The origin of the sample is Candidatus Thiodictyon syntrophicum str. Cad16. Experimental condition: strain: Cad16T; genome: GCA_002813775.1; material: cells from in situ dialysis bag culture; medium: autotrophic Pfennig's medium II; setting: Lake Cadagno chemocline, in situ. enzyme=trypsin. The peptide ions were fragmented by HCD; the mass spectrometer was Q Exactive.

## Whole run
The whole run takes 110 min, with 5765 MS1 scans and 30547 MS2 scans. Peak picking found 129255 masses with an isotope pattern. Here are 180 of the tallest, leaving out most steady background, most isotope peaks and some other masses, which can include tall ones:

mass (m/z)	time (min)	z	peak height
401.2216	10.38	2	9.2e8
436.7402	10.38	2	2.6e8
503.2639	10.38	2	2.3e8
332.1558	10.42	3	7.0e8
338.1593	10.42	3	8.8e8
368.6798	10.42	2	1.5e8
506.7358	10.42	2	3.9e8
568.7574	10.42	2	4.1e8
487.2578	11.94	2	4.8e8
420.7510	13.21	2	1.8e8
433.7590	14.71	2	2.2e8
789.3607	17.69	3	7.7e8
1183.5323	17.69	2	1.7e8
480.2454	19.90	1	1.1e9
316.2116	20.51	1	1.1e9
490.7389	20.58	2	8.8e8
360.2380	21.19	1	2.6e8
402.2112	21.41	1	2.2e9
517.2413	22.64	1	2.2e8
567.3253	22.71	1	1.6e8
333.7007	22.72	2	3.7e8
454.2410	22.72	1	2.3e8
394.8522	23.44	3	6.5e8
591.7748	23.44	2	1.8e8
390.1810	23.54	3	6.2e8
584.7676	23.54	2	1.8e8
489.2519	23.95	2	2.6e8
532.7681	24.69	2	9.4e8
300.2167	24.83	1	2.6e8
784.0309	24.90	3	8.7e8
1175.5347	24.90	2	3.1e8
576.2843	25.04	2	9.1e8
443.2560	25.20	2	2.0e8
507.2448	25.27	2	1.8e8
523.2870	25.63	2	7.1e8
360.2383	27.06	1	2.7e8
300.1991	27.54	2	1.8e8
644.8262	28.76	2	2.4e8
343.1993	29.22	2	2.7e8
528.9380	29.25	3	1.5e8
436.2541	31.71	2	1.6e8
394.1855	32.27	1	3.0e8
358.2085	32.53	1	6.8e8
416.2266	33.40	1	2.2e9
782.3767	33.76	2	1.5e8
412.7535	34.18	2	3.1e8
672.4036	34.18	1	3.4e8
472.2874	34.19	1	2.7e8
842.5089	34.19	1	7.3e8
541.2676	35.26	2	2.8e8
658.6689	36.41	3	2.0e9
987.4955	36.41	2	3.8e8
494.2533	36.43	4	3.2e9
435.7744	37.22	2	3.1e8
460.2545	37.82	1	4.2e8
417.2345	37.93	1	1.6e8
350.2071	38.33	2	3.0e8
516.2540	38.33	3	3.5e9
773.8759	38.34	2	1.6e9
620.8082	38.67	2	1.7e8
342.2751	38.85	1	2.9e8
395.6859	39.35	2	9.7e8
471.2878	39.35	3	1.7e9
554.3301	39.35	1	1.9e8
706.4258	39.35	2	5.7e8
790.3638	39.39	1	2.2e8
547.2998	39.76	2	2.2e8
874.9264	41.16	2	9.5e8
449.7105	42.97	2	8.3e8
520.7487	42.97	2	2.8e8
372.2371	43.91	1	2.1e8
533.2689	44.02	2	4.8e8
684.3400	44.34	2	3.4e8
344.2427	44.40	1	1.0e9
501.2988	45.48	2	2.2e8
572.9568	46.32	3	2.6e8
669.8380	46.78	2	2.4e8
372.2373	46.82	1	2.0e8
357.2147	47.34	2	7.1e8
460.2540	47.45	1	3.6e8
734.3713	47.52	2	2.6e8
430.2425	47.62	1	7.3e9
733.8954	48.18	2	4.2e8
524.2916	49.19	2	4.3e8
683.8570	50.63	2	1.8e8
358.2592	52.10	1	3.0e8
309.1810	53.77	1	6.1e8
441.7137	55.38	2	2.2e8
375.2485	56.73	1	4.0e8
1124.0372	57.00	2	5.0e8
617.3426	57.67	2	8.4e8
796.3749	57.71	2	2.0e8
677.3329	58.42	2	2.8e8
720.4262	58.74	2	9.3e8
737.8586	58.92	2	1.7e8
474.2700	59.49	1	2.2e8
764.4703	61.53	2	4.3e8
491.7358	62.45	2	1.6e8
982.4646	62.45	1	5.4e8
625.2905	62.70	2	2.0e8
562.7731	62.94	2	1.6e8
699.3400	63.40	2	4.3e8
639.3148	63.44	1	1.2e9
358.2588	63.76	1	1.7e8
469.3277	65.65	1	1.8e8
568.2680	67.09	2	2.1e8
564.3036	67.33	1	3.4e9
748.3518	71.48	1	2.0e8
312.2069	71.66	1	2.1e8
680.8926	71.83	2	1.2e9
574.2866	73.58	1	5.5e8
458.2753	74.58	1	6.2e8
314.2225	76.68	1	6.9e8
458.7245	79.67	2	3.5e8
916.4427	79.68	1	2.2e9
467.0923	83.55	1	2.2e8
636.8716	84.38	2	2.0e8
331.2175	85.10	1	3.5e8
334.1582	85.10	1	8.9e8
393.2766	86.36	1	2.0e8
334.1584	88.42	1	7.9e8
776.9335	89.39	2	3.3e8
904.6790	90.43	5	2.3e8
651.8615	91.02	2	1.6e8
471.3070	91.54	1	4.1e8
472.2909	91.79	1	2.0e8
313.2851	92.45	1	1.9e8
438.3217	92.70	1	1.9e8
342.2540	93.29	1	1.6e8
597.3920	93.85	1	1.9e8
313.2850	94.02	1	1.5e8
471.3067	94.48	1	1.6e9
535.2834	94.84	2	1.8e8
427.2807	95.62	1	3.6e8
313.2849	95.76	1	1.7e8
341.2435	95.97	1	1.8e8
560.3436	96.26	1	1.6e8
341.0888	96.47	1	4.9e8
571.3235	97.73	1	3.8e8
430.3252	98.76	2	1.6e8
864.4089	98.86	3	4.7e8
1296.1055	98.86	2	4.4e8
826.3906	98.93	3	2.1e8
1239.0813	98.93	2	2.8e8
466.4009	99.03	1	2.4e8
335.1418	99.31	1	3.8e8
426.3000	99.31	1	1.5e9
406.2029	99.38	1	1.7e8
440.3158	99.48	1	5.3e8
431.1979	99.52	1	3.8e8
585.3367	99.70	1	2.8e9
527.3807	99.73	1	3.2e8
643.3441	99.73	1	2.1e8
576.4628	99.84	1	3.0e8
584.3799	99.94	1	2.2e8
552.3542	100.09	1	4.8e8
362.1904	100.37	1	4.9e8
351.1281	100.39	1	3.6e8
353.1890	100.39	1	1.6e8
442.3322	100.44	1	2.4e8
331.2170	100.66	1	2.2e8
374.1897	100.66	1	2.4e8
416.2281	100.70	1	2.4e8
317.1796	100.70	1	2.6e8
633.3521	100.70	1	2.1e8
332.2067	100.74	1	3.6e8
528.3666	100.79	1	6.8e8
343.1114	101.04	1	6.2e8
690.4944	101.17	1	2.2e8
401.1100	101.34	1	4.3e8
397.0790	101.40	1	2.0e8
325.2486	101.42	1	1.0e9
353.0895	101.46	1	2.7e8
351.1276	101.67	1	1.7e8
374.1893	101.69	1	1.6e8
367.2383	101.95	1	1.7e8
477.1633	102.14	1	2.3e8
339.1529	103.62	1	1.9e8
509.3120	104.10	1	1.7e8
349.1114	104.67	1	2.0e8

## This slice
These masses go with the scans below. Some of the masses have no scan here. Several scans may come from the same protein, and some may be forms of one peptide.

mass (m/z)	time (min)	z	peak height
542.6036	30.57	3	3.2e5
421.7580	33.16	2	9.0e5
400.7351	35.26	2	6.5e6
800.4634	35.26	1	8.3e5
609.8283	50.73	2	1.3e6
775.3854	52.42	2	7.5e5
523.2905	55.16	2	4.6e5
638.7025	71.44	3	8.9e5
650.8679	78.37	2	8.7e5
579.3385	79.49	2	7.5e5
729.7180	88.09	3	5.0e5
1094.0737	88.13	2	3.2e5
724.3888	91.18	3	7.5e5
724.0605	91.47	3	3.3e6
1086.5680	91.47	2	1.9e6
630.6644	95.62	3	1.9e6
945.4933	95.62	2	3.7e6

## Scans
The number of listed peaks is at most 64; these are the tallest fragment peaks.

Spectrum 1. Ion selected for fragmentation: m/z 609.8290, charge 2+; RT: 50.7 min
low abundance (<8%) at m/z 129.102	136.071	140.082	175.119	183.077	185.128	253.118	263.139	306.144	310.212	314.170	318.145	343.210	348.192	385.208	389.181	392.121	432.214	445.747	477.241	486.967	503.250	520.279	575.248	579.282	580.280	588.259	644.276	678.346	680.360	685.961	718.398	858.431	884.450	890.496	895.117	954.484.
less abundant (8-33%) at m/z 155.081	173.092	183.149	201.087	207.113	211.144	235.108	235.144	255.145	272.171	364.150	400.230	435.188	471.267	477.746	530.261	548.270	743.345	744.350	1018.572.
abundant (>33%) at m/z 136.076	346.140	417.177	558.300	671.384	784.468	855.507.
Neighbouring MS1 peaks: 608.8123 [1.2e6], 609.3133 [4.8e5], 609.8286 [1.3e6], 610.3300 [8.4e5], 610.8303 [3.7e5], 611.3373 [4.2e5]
Putative peptide: EAYALISAGAPR
Assignment confidence: almost certain
Also possible: none
Fragment ions:
- y(6), 558.300
- y(7), 671.384
- Imm-Y, 136.076
- y(8), 784.468
- y(9), 855.507
- b(3)-H2O, 346.140
- b(4)-H2O, 417.177
- y(5), 471.267
- b(2), 201.087
- y(4), 400.230
- y(10), 1018.572
- y(2)-NH3, 255.145
- int(AY), 235.108
- b(3), 364.150
- b(4), 435.188
- y(2), 272.171
- a(2), 173.092
- b(5)-H2O, 530.261
- int(AY-CO), 207.113
- b(5), 548.270
- b(2)-H2O, 183.077
- int(AYA), 306.144
- int(YAL), 348.192
- a(5), 520.279
- int(AL), 185.128
- b(9)-H2O, 858.431
- y(3), 343.210
- y(1), 175.119

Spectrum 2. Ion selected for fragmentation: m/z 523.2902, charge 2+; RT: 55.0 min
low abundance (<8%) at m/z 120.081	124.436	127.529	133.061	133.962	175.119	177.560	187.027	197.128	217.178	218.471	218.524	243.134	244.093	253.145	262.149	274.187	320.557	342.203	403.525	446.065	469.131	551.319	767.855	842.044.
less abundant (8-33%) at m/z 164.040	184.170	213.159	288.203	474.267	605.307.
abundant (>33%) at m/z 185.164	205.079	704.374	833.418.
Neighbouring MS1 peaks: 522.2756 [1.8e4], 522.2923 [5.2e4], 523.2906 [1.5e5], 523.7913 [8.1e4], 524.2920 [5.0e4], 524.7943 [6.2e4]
Putative peptide: VLEVMGEIR
Assignment confidence: almost certain
Also possible: none
Fragment ions:
- y(7), 833.418
- a(2), 185.164
- y(6), 704.374
- y(5), 605.307
- y(2), 288.203
- y(4), 474.267
- b(2), 213.159
- int(LE), 243.134
- b(3), 342.203
- y(1), 175.119

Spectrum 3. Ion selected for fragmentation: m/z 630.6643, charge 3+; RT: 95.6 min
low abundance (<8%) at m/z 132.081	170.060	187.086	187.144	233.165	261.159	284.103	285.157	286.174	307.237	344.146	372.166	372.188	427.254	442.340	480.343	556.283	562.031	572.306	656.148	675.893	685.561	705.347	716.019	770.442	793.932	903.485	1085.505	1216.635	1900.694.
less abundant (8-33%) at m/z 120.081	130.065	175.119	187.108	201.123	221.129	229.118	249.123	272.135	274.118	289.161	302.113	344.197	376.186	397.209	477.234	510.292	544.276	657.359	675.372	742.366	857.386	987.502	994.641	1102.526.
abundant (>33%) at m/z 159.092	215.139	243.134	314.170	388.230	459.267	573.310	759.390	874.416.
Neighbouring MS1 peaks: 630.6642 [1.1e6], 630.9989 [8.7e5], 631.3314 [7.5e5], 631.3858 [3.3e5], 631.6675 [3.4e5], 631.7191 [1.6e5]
Putative peptide: LEALTFLDLDWNAVNR
Assignment confidence: almost certain
Also possible: none
Fragment ions:
- y(5), 573.310
- y(6), 759.390
- Imm-W, 159.092
- y(4), 459.267
- y(7), 874.416
- b(2), 243.134
- b(3), 314.170
- y(3), 388.230
- a(2), 215.139
- y(1), 175.119
- y(2), 289.161
- Imm-F, 120.081
- b(6), 675.372
- int(LD-CO), 201.123
- y(6)-NH3, 742.366
- int(LD), 229.118
- y(9), 1102.526
- y(8), 987.502
- int(TF), 249.123
- b(5)-H2O, 510.292
- int(TF-CO), 221.129
- int(TFLD), 477.234
- y(7)-NH3, 857.386
- int(FLD), 376.186
- b(6)-H2O, 657.359
- y(2)-NH3, 272.135
- int(DW-CO), 274.118
- int(DW), 302.113
- int(FL), 261.159
- int(FL-CO), 233.165
- int(DLD), 344.146
- b(7)-H2O, 770.442
- y(5)-NH3, 556.283
- b(8), 903.485
- y(9)-NH3, 1085.505
- b(4), 427.254
- int(WNA), 372.166
- int(NAV), 285.157
- a(3), 286.174

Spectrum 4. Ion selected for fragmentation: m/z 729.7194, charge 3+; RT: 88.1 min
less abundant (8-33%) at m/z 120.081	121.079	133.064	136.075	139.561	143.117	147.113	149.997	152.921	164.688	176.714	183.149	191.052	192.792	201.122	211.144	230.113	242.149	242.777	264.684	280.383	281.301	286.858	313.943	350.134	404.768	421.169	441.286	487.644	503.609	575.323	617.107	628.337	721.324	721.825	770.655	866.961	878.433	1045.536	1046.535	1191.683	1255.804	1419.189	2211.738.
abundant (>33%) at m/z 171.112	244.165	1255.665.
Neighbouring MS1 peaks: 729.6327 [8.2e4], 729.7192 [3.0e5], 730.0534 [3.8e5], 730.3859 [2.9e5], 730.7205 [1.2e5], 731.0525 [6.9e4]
Putative peptide: GLAYADIEVPLGEGQVM[Oxidation]LAPK
Assignment confidence: highly likely
Also possible: none
Fragment ions:
- b(2), 171.112
- y(2), 244.165
- y(12), 1255.665
- y(10) iso1, 1046.535
- y(5), 575.323
- y(12)++, 628.337
- y(10), 1045.536
- b(3), 242.149
- Imm-Y, 136.075
- int(YAD), 350.134
- y(1), 147.113
- int(AYAD), 421.169
- a(2), 143.117

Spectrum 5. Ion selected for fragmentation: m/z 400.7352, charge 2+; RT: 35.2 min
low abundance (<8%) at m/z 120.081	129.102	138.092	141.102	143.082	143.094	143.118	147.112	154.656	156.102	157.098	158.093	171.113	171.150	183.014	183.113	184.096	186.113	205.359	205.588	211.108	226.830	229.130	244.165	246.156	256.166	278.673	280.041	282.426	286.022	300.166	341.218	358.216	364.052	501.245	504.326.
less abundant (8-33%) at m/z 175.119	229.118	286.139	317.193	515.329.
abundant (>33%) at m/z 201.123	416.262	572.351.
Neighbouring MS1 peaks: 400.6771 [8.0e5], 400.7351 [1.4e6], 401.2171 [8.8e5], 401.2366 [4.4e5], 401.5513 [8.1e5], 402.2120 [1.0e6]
Putative peptide: DLGVVAAR
Assignment confidence: almost certain
Also possible: none
Fragment ions:
- a(2), 201.123
- y(6), 572.351
- y(4), 416.262
- b(2), 229.118
- b(3), 286.139
- y(1), 175.119
- y(3), 317.193
- y(5), 515.329
- y(2)-NH3, 229.130
- int(GV-CO), 129.102
- int(GVV), 256.166
- y(1)-NH3, 158.093
- y(2), 246.156
- y(3)-NH3, 300.166
- b(2)-H2O, 211.108
- int(GV), 157.098
- int(VVAA), 341.218
- int(LG), 171.113
- int(AA), 143.082
- int(LG-CO), 143.118

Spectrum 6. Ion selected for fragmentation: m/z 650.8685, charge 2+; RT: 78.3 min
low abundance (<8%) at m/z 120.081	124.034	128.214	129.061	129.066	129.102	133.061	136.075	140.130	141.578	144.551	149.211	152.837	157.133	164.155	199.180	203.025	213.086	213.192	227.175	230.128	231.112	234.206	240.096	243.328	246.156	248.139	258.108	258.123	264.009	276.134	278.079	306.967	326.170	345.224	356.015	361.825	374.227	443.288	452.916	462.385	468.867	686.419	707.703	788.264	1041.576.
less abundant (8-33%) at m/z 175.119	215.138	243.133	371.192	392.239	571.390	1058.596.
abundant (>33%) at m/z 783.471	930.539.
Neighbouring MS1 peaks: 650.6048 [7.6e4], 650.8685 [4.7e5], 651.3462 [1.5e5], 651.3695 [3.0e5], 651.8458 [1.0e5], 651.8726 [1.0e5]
Putative peptide: IEQFPDLLVAR
Assignment confidence: almost certain
Also possible: none
Fragment ions:
- y(7), 783.471
- y(8), 930.539
- a(2), 215.138
- y(5), 571.390
- b(3), 371.192
- b(2), 243.133
- y(9), 1058.596
- y(7)++, 392.239
- y(1), 175.119
- Imm-F, 120.081
- y(9)-NH3, 1041.576
- y(3), 345.224
- int(PDL), 326.170
- int(LL), 227.175
- int(QF-CO), 248.139
- int(EQ), 258.108
- y(6), 686.419
- int(LL-CO), 199.180
- int(QF), 276.134
- int(EQ-H2O), 240.096
- int(PD), 213.086
- y(2), 246.156

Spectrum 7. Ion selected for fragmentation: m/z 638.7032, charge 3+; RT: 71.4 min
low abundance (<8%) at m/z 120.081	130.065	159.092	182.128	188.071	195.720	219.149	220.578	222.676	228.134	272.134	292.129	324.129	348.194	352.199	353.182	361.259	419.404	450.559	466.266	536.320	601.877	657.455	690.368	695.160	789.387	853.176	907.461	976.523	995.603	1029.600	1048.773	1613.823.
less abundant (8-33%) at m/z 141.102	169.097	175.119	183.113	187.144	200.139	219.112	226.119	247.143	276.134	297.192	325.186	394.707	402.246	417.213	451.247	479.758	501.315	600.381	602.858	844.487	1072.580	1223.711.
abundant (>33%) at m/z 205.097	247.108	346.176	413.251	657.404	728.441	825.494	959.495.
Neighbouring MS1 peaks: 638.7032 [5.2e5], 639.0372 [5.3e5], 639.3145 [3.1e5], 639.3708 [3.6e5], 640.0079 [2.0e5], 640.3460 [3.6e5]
Putative peptide: QVAAIAHDLGLPAGVVINR
Assignment confidence: almost certain
Also possible: none
Fragment ions:
- y(8), 825.494
- y(6), 657.404
- y(7), 728.441
- b(10)-NH3, 959.495
- y(8)++, 413.251
- a(2), 200.139
- y(5), 600.381
- b(10)-H2O++, 479.758
- y(4), 501.315
- b(8)-H2O++, 394.707
- int(PA), 169.097
- int(PAG), 226.119
- int(PAGV), 325.186
- b(11)-NH3, 1072.580
- int(PA-CO), 141.102
- y(3), 402.246
- y(12), 1223.711
- y(1), 175.119
- b(9)-H2O++, 451.247
- int(AHD), 324.129
- b(2), 228.134
- b(10), 976.523
- b(5)-NH3, 466.266
- b(8)-NH3, 789.387
- y(10), 995.603
- y(2)-NH3, 272.134
- b(6)-H2O, 536.320
- b(4)-H2O, 352.199
- b(4)-NH3, 353.182

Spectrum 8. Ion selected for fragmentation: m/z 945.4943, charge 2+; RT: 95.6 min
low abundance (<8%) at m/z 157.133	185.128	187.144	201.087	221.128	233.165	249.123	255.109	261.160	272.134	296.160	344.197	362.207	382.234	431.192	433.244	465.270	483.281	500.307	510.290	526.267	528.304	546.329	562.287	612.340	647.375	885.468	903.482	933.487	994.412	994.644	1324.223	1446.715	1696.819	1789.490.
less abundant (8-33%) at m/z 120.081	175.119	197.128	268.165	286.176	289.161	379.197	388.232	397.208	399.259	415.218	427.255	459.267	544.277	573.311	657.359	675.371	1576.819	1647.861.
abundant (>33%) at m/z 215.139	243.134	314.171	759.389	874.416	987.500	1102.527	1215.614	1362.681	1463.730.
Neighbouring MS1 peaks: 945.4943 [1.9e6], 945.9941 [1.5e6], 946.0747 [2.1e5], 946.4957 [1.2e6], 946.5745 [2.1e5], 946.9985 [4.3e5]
Same neutral mass as scan 3, at another charge and at about the same time. Recurring here: that scan's y(2), y(3), y(4), y(5), y(6), y(7), y(8) and y(9).
Putative peptide: LEALTFLDLDWNAVNR
Assignment confidence: almost certain
Also possible: none
Fragment ions:
- b(3), 314.171
- y(9), 1102.527
- y(10), 1215.614
- y(11), 1362.681
- b(2), 243.134
- y(6), 759.389
- y(12), 1463.730
- y(8), 987.500
- y(7), 874.416
- a(2), 215.139
- y(2), 289.161
- b(6)-H2O, 657.359
- y(5), 573.311
- y(3), 388.232
- a(3), 286.176
- y(4), 459.267
- y(1), 175.119
- y(13), 1576.819
- a(4), 399.259
- b(4), 427.255
- b(6), 675.371
- Imm-F, 120.081
- int(EALT), 415.218
- y(14), 1647.861
- b(3)-H2O, 296.160
- b(5), 528.304
- int(TF-CO), 221.128
- a(6), 647.375
- int(LTF-H2O), 344.197
- int(FL), 261.160
- int(LTF), 362.207
- int(TF), 249.123
- b(5)-H2O, 510.290
- int(EA), 201.087
- b(8), 903.482
- y(2)-NH3, 272.134
- int(AL-CO), 157.133
- int(FL-CO), 233.165
- int(ALTF), 433.244
- int(AL), 185.128
- b(8)-H2O, 885.468
- a(5), 500.307

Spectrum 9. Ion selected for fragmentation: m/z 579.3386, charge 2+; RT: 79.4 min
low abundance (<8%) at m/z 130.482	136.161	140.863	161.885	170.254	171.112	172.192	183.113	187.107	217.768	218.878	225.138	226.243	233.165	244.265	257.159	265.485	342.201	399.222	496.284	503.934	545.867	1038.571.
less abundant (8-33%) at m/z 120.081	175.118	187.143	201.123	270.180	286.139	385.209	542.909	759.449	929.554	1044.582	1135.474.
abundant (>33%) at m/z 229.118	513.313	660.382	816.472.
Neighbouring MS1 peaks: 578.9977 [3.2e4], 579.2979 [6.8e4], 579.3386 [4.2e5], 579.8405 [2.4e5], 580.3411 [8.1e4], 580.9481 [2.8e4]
Putative peptide: IDLGVFPAGIR
Assignment confidence: almost certain
Also possible: none
Fragment ions:
- y(6), 660.382
- y(5), 513.313
- y(8), 816.472
- b(2), 229.118
- y(10), 1044.582
- y(9), 929.554
- y(7), 759.449
- int(DLG), 286.139
- a(2), 201.123
- Imm-F, 120.081
- y(1), 175.118
- int(LGV), 270.180
- int(DLGV), 385.209
- y(5)-NH3, 496.284
- b(4), 399.222
- int(LG), 171.112
- y(5)++, 257.159
- b(3), 342.201

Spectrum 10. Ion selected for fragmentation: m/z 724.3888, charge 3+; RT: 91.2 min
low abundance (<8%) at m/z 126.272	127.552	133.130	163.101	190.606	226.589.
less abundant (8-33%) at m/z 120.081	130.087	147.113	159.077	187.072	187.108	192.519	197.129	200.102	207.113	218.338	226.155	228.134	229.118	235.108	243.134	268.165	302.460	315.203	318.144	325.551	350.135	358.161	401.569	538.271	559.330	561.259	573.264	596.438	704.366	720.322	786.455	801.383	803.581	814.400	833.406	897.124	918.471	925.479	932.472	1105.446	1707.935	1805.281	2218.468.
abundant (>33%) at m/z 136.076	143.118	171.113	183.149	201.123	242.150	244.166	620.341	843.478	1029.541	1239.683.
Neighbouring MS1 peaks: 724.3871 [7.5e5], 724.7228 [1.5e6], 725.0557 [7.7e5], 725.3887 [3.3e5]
Relative to scan 4, this peptide measures about 15.99 Da lighter. Recurring here: that scan's b(2), b(3), y(1) and y(2). Moved by the same mass, divided by the ion's charge: that scan's y(5) to 559.330, y(12) to 1239.683, y(12)++ to 620.341.
Putative peptide: GLAYADIEVPLGEGQVMLAPK
Assignment confidence: almost certain
Also possible: none
Fragment ions:
- y(2), 244.166
- y(12), 1239.683
- b(3), 242.150
- a(2), 143.118
- y(12)++, 620.341
- b(2), 171.113
- y(8), 843.478
- Imm-Y, 136.076
- int(DI-CO), 201.123
- int(DI), 229.118
- y(3), 315.203
- b(8), 833.406
- y(5), 559.330
- b(7), 704.366
- y(7), 786.455
- b(9), 932.472
- y(1), 147.113
- b(6)-H2O, 573.264
- int(AY-CO), 207.113
- int(IE), 243.134
- int(PLG), 268.165
- y(2)-H2O, 226.155
- int(AY), 235.108
- int(AD), 187.072
- int(AD-CO), 159.077
- int(QV), 228.134
- int(DIE), 358.161
- int(VP), 197.129
- int(YAD), 350.135
- y(1)-NH3, 130.087

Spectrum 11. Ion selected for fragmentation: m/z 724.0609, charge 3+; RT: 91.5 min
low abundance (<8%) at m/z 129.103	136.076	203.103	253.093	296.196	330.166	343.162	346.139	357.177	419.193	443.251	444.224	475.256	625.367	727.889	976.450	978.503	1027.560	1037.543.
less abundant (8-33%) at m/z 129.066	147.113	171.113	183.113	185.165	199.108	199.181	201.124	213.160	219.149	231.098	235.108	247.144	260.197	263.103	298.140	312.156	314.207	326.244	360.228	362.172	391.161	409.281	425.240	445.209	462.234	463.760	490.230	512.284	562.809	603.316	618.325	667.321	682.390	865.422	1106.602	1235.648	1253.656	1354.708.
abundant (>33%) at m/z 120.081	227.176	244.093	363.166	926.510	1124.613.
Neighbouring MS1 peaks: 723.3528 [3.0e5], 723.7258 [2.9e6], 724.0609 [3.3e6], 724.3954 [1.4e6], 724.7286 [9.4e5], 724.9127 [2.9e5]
Putative peptide: GADFVLLVTEPTPFGLHDLK picked at isotope +1
Assignment confidence: almost certain
Also possible: none
Fragment ions:
- y(10), 1124.613
- y(8), 926.510
- b(3), 244.093
- Imm-F, 120.081
- a(4), 363.166
- int(LL), 227.176
- y(8)++, 463.760
- y(2), 260.197
- int(VL), 213.160
- int(DF-CO), 235.108
- y(4), 512.284
- y(12), 1354.708
- b(4), 391.161
- y(10)++, 562.809
- int(VL-CO), 185.165
- int(LL-CO), 199.181
- a(5), 462.234
- int(VTE-H2O), 312.156
- b(2), 129.066
- b(5), 490.230
- y(11)-H2O++, 618.325
- int(DFV), 362.172
- int(DF), 263.103
- int(VT-H2O), 183.113
- int(PT), 199.108
- int(FV), 247.144
- int(FV-CO), 219.149
- int(VLL), 326.244
- y(6), 682.390
- b(6), 603.316
- int(PFGLHD), 667.321
- y(11)-H2O, 1235.648
- int(GL), 171.113
- int(TE), 231.098
- int(VT), 201.124
- y(11), 1253.656
- y(10)-H2O, 1106.602
- y(1), 147.113
- int(LVT), 314.207
- int(FVL), 360.228
- y(5), 625.367
- int(LVT-H2O), 296.196
- int(TE-CO), 203.103
- int(HD), 253.093
- y(9), 1027.560
- int(DFVL), 475.256
- y(1)-H2O, 129.103
- int(VTE), 330.166
- int(LVTE), 443.251

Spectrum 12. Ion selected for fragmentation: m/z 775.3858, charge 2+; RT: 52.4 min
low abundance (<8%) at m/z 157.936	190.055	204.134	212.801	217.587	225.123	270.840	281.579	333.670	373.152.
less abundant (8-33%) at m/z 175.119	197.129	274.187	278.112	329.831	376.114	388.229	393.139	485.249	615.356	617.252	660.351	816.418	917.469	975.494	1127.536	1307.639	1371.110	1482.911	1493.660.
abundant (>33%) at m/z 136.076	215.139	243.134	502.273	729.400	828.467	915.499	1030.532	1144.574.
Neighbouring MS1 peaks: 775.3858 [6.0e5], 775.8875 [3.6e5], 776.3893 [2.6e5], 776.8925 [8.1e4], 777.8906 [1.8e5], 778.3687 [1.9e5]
Putative peptide: ELYNDSVNLNNVR
Assignment confidence: almost certain
Also possible: none
Fragment ions:
- y(6), 729.400
- Imm-Y, 136.076
- y(10), 1144.574
- y(8), 915.499
- a(2), 215.139
- y(9), 1030.532
- y(4), 502.273
- b(2), 243.134
- y(7), 828.467
- y(11), 1307.639
- y(3), 388.229
- y(5), 615.356
- y(1), 175.119
- int(YN), 278.112
- y(2), 274.187
- y(10)-NH3, 1127.536
- b(5)-H2O, 617.252
- int(YND), 393.139
- y(4)-NH3, 485.249
- b(2)-H2O, 225.123

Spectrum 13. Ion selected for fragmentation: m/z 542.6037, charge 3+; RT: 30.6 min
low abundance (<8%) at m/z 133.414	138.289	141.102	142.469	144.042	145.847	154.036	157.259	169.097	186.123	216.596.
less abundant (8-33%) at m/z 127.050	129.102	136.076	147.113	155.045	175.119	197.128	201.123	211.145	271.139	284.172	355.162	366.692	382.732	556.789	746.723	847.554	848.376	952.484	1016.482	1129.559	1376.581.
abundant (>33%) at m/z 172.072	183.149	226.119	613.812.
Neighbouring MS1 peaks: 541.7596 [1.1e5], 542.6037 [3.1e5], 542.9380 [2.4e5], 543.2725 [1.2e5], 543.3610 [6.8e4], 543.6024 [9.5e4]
Putative peptide: GNVEPLGATEM[Oxidation]INHK
Assignment confidence: almost certain
Also possible: none
Fragment ions:
- b(2), 172.072
- y(11)++, 613.812
- b(2)-NH3, 155.045
- y(9)-CH4SO, 952.484
- b(3), 271.139
- y(9), 1016.482
- y(10), 1129.559
- y(2), 284.172
- y(1)-H2O, 129.102
- y(1), 147.113

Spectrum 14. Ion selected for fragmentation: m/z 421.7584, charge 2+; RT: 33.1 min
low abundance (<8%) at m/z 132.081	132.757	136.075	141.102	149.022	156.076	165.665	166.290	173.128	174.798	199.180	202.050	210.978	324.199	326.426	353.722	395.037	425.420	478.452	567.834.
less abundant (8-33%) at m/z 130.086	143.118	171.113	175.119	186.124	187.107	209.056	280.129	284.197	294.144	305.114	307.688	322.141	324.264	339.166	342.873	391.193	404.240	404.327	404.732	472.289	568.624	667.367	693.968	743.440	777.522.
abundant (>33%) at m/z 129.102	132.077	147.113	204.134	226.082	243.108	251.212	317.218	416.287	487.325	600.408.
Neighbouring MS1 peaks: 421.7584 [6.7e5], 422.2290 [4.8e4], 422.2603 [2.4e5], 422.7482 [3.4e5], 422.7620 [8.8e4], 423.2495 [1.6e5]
Putative peptide: NQLAVLGK
Assignment confidence: almost certain
Also possible: none
Fragment ions:
- y(3), 317.218
- y(5), 487.325
- y(6), 600.408
- y(2), 204.134
- b(2), 243.108
- b(2)-NH3, 226.082
- y(4), 416.287
- y(1)-H2O, 129.102
- y(1), 147.113
- int(LAV), 284.197
- y(1)-NH3, 130.086
- int(AV-CO), 143.118
- y(2)-H2O, 186.124
- int(AV), 171.113
- y(2)-NH3, 187.107
- b(3)-NH3, 339.166

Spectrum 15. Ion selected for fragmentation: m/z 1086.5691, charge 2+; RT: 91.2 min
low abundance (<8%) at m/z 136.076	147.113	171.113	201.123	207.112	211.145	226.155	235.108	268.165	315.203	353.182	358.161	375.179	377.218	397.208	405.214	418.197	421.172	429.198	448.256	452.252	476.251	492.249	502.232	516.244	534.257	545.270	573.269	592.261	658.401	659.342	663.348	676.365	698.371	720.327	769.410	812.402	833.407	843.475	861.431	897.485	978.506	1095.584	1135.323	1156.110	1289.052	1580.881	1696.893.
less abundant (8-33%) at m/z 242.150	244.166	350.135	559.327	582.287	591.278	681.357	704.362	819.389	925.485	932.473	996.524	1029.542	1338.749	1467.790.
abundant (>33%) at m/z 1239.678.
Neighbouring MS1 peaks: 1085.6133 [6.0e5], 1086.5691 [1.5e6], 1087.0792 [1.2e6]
Putative peptide: GLAYADIEVPLGEGQVMLAPK picked at isotope +1
Assignment confidence: highly likely
Also possible: none
Fragment ions:
- y(12), 1239.678
- y(14), 1467.790
- y(13), 1338.749
- b(3), 242.150
- y(2), 244.166
- b(7), 704.362
- int(YAD), 350.135
- y(5), 559.327
- b(9), 932.473
- int(PLGEGQ), 582.287
- b(6), 591.278
- y(3), 315.203
- b(8), 833.407
- b(2), 171.113
- Imm-Y, 136.076
- int(AYAD), 421.172
- a(5), 448.256
- b(6)-H2O, 573.269
- int(AY-CO), 207.112
- a(4), 377.218
- int(AY), 235.108
- y(8), 843.475
- b(4), 405.214
- int(PLG), 268.165
- y(2)-H2O, 226.155
- y(15), 1580.881
- int(PLGE), 397.208
- a(7), 676.365
- y(1), 147.113
- b(5), 476.251
- int(ADIE), 429.198
- int(DIE), 358.161
- y(6), 658.401
- int(PL), 211.145

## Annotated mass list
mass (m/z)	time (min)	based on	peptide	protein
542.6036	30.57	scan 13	GNVEPLGATEM[Oxidation]INHK	Rhodanese domain-containing protein (A0A2K8U1R3)
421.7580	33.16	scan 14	NQLAVLGK	Rhodanese domain-containing protein (A0A2K8U1R3)
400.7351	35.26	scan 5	DLGVVAAR	porA
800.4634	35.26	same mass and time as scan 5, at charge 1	DLGVVAAR	porA
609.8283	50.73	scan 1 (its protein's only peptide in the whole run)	EAYALISAGAPR	Phosphate transport system permease protein PstA (A0A2K8U533) (rests on one peptide)
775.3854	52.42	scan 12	ELYNDSVNLNNVR	LemA family protein (A0A2K8U5Y0)
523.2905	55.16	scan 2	VLEVMGEIR	Protein-L-isoaspartate O-methyltransferase (A0A2K8UH88)
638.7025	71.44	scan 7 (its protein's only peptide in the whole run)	QVAAIAHDLGLPAGVVINR	(4Fe-4S)-binding protein (A0A2K8UB91) (rests on one peptide)
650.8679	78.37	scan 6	IEQFPDLLVAR	LemA family protein (A0A2K8U5Y0)
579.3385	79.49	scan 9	IDLGVFPAGIR	LruC domain-containing protein (A0A2K8UDP9)
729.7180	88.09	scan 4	GLAYADIEVPLGEGQVM[Oxidation]LAPK	Protein-L-isoaspartate O-methyltransferase (A0A2K8UH88)
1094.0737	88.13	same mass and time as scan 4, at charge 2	GLAYADIEVPLGEGQVM[Oxidation]LAPK	Protein-L-isoaspartate O-methyltransferase (A0A2K8UH88)
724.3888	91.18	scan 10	GLAYADIEVPLGEGQVMLAPK	Protein-L-isoaspartate O-methyltransferase (A0A2K8UH88)
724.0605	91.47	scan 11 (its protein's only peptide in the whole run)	GADFVLLVTEPTPFGLHDLK picked at isotope +1	(4Fe-4S)-binding protein (A0A2K8UB91) (rests on one peptide)
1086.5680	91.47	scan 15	GLAYADIEVPLGEGQVMLAPK picked at isotope +1	Protein-L-isoaspartate O-methyltransferase (A0A2K8UH88)
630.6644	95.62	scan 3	LEALTFLDLDWNAVNR	porA
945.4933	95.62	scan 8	LEALTFLDLDWNAVNR	porA

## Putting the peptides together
- Scans 2, 4, 10 and 15: 2 peptides of Protein-L-isoaspartate O-methyltransferase (THSYN_24300, A0A2K8UH88, Candidatus Thiodictyon). These scans cover residues 16-24 and 35-55 of its 210 residues.
- Scans 3, 5 and 8: 2 peptides of Pyruvate ferredoxin oxidoreductase (porA, A0A2K8U5B3, Candidatus Thiodictyon). These scans cover residues 372-387 and 408-415 of its 417 residues.
- Scans 6 and 12: 2 peptides of LemA family protein (THSYN_08565, A0A2K8U5Y0, Candidatus Thiodictyon). These scans cover residues 140-163 of its 189 residues.
- Scans 7 and 11: 2 peptides of (4Fe-4S)-binding protein (THSYN_19130, A0A2K8UB91, Candidatus Thiodictyon). These scans cover residues 191-229 of its 292 residues.
- Scans 13 and 14: 2 peptides of Rhodanese domain-containing protein (THSYN_00125, A0A2K8U1R3, Candidatus Thiodictyon). These scans cover residues 37-51 and 82-89 of its 142 residues.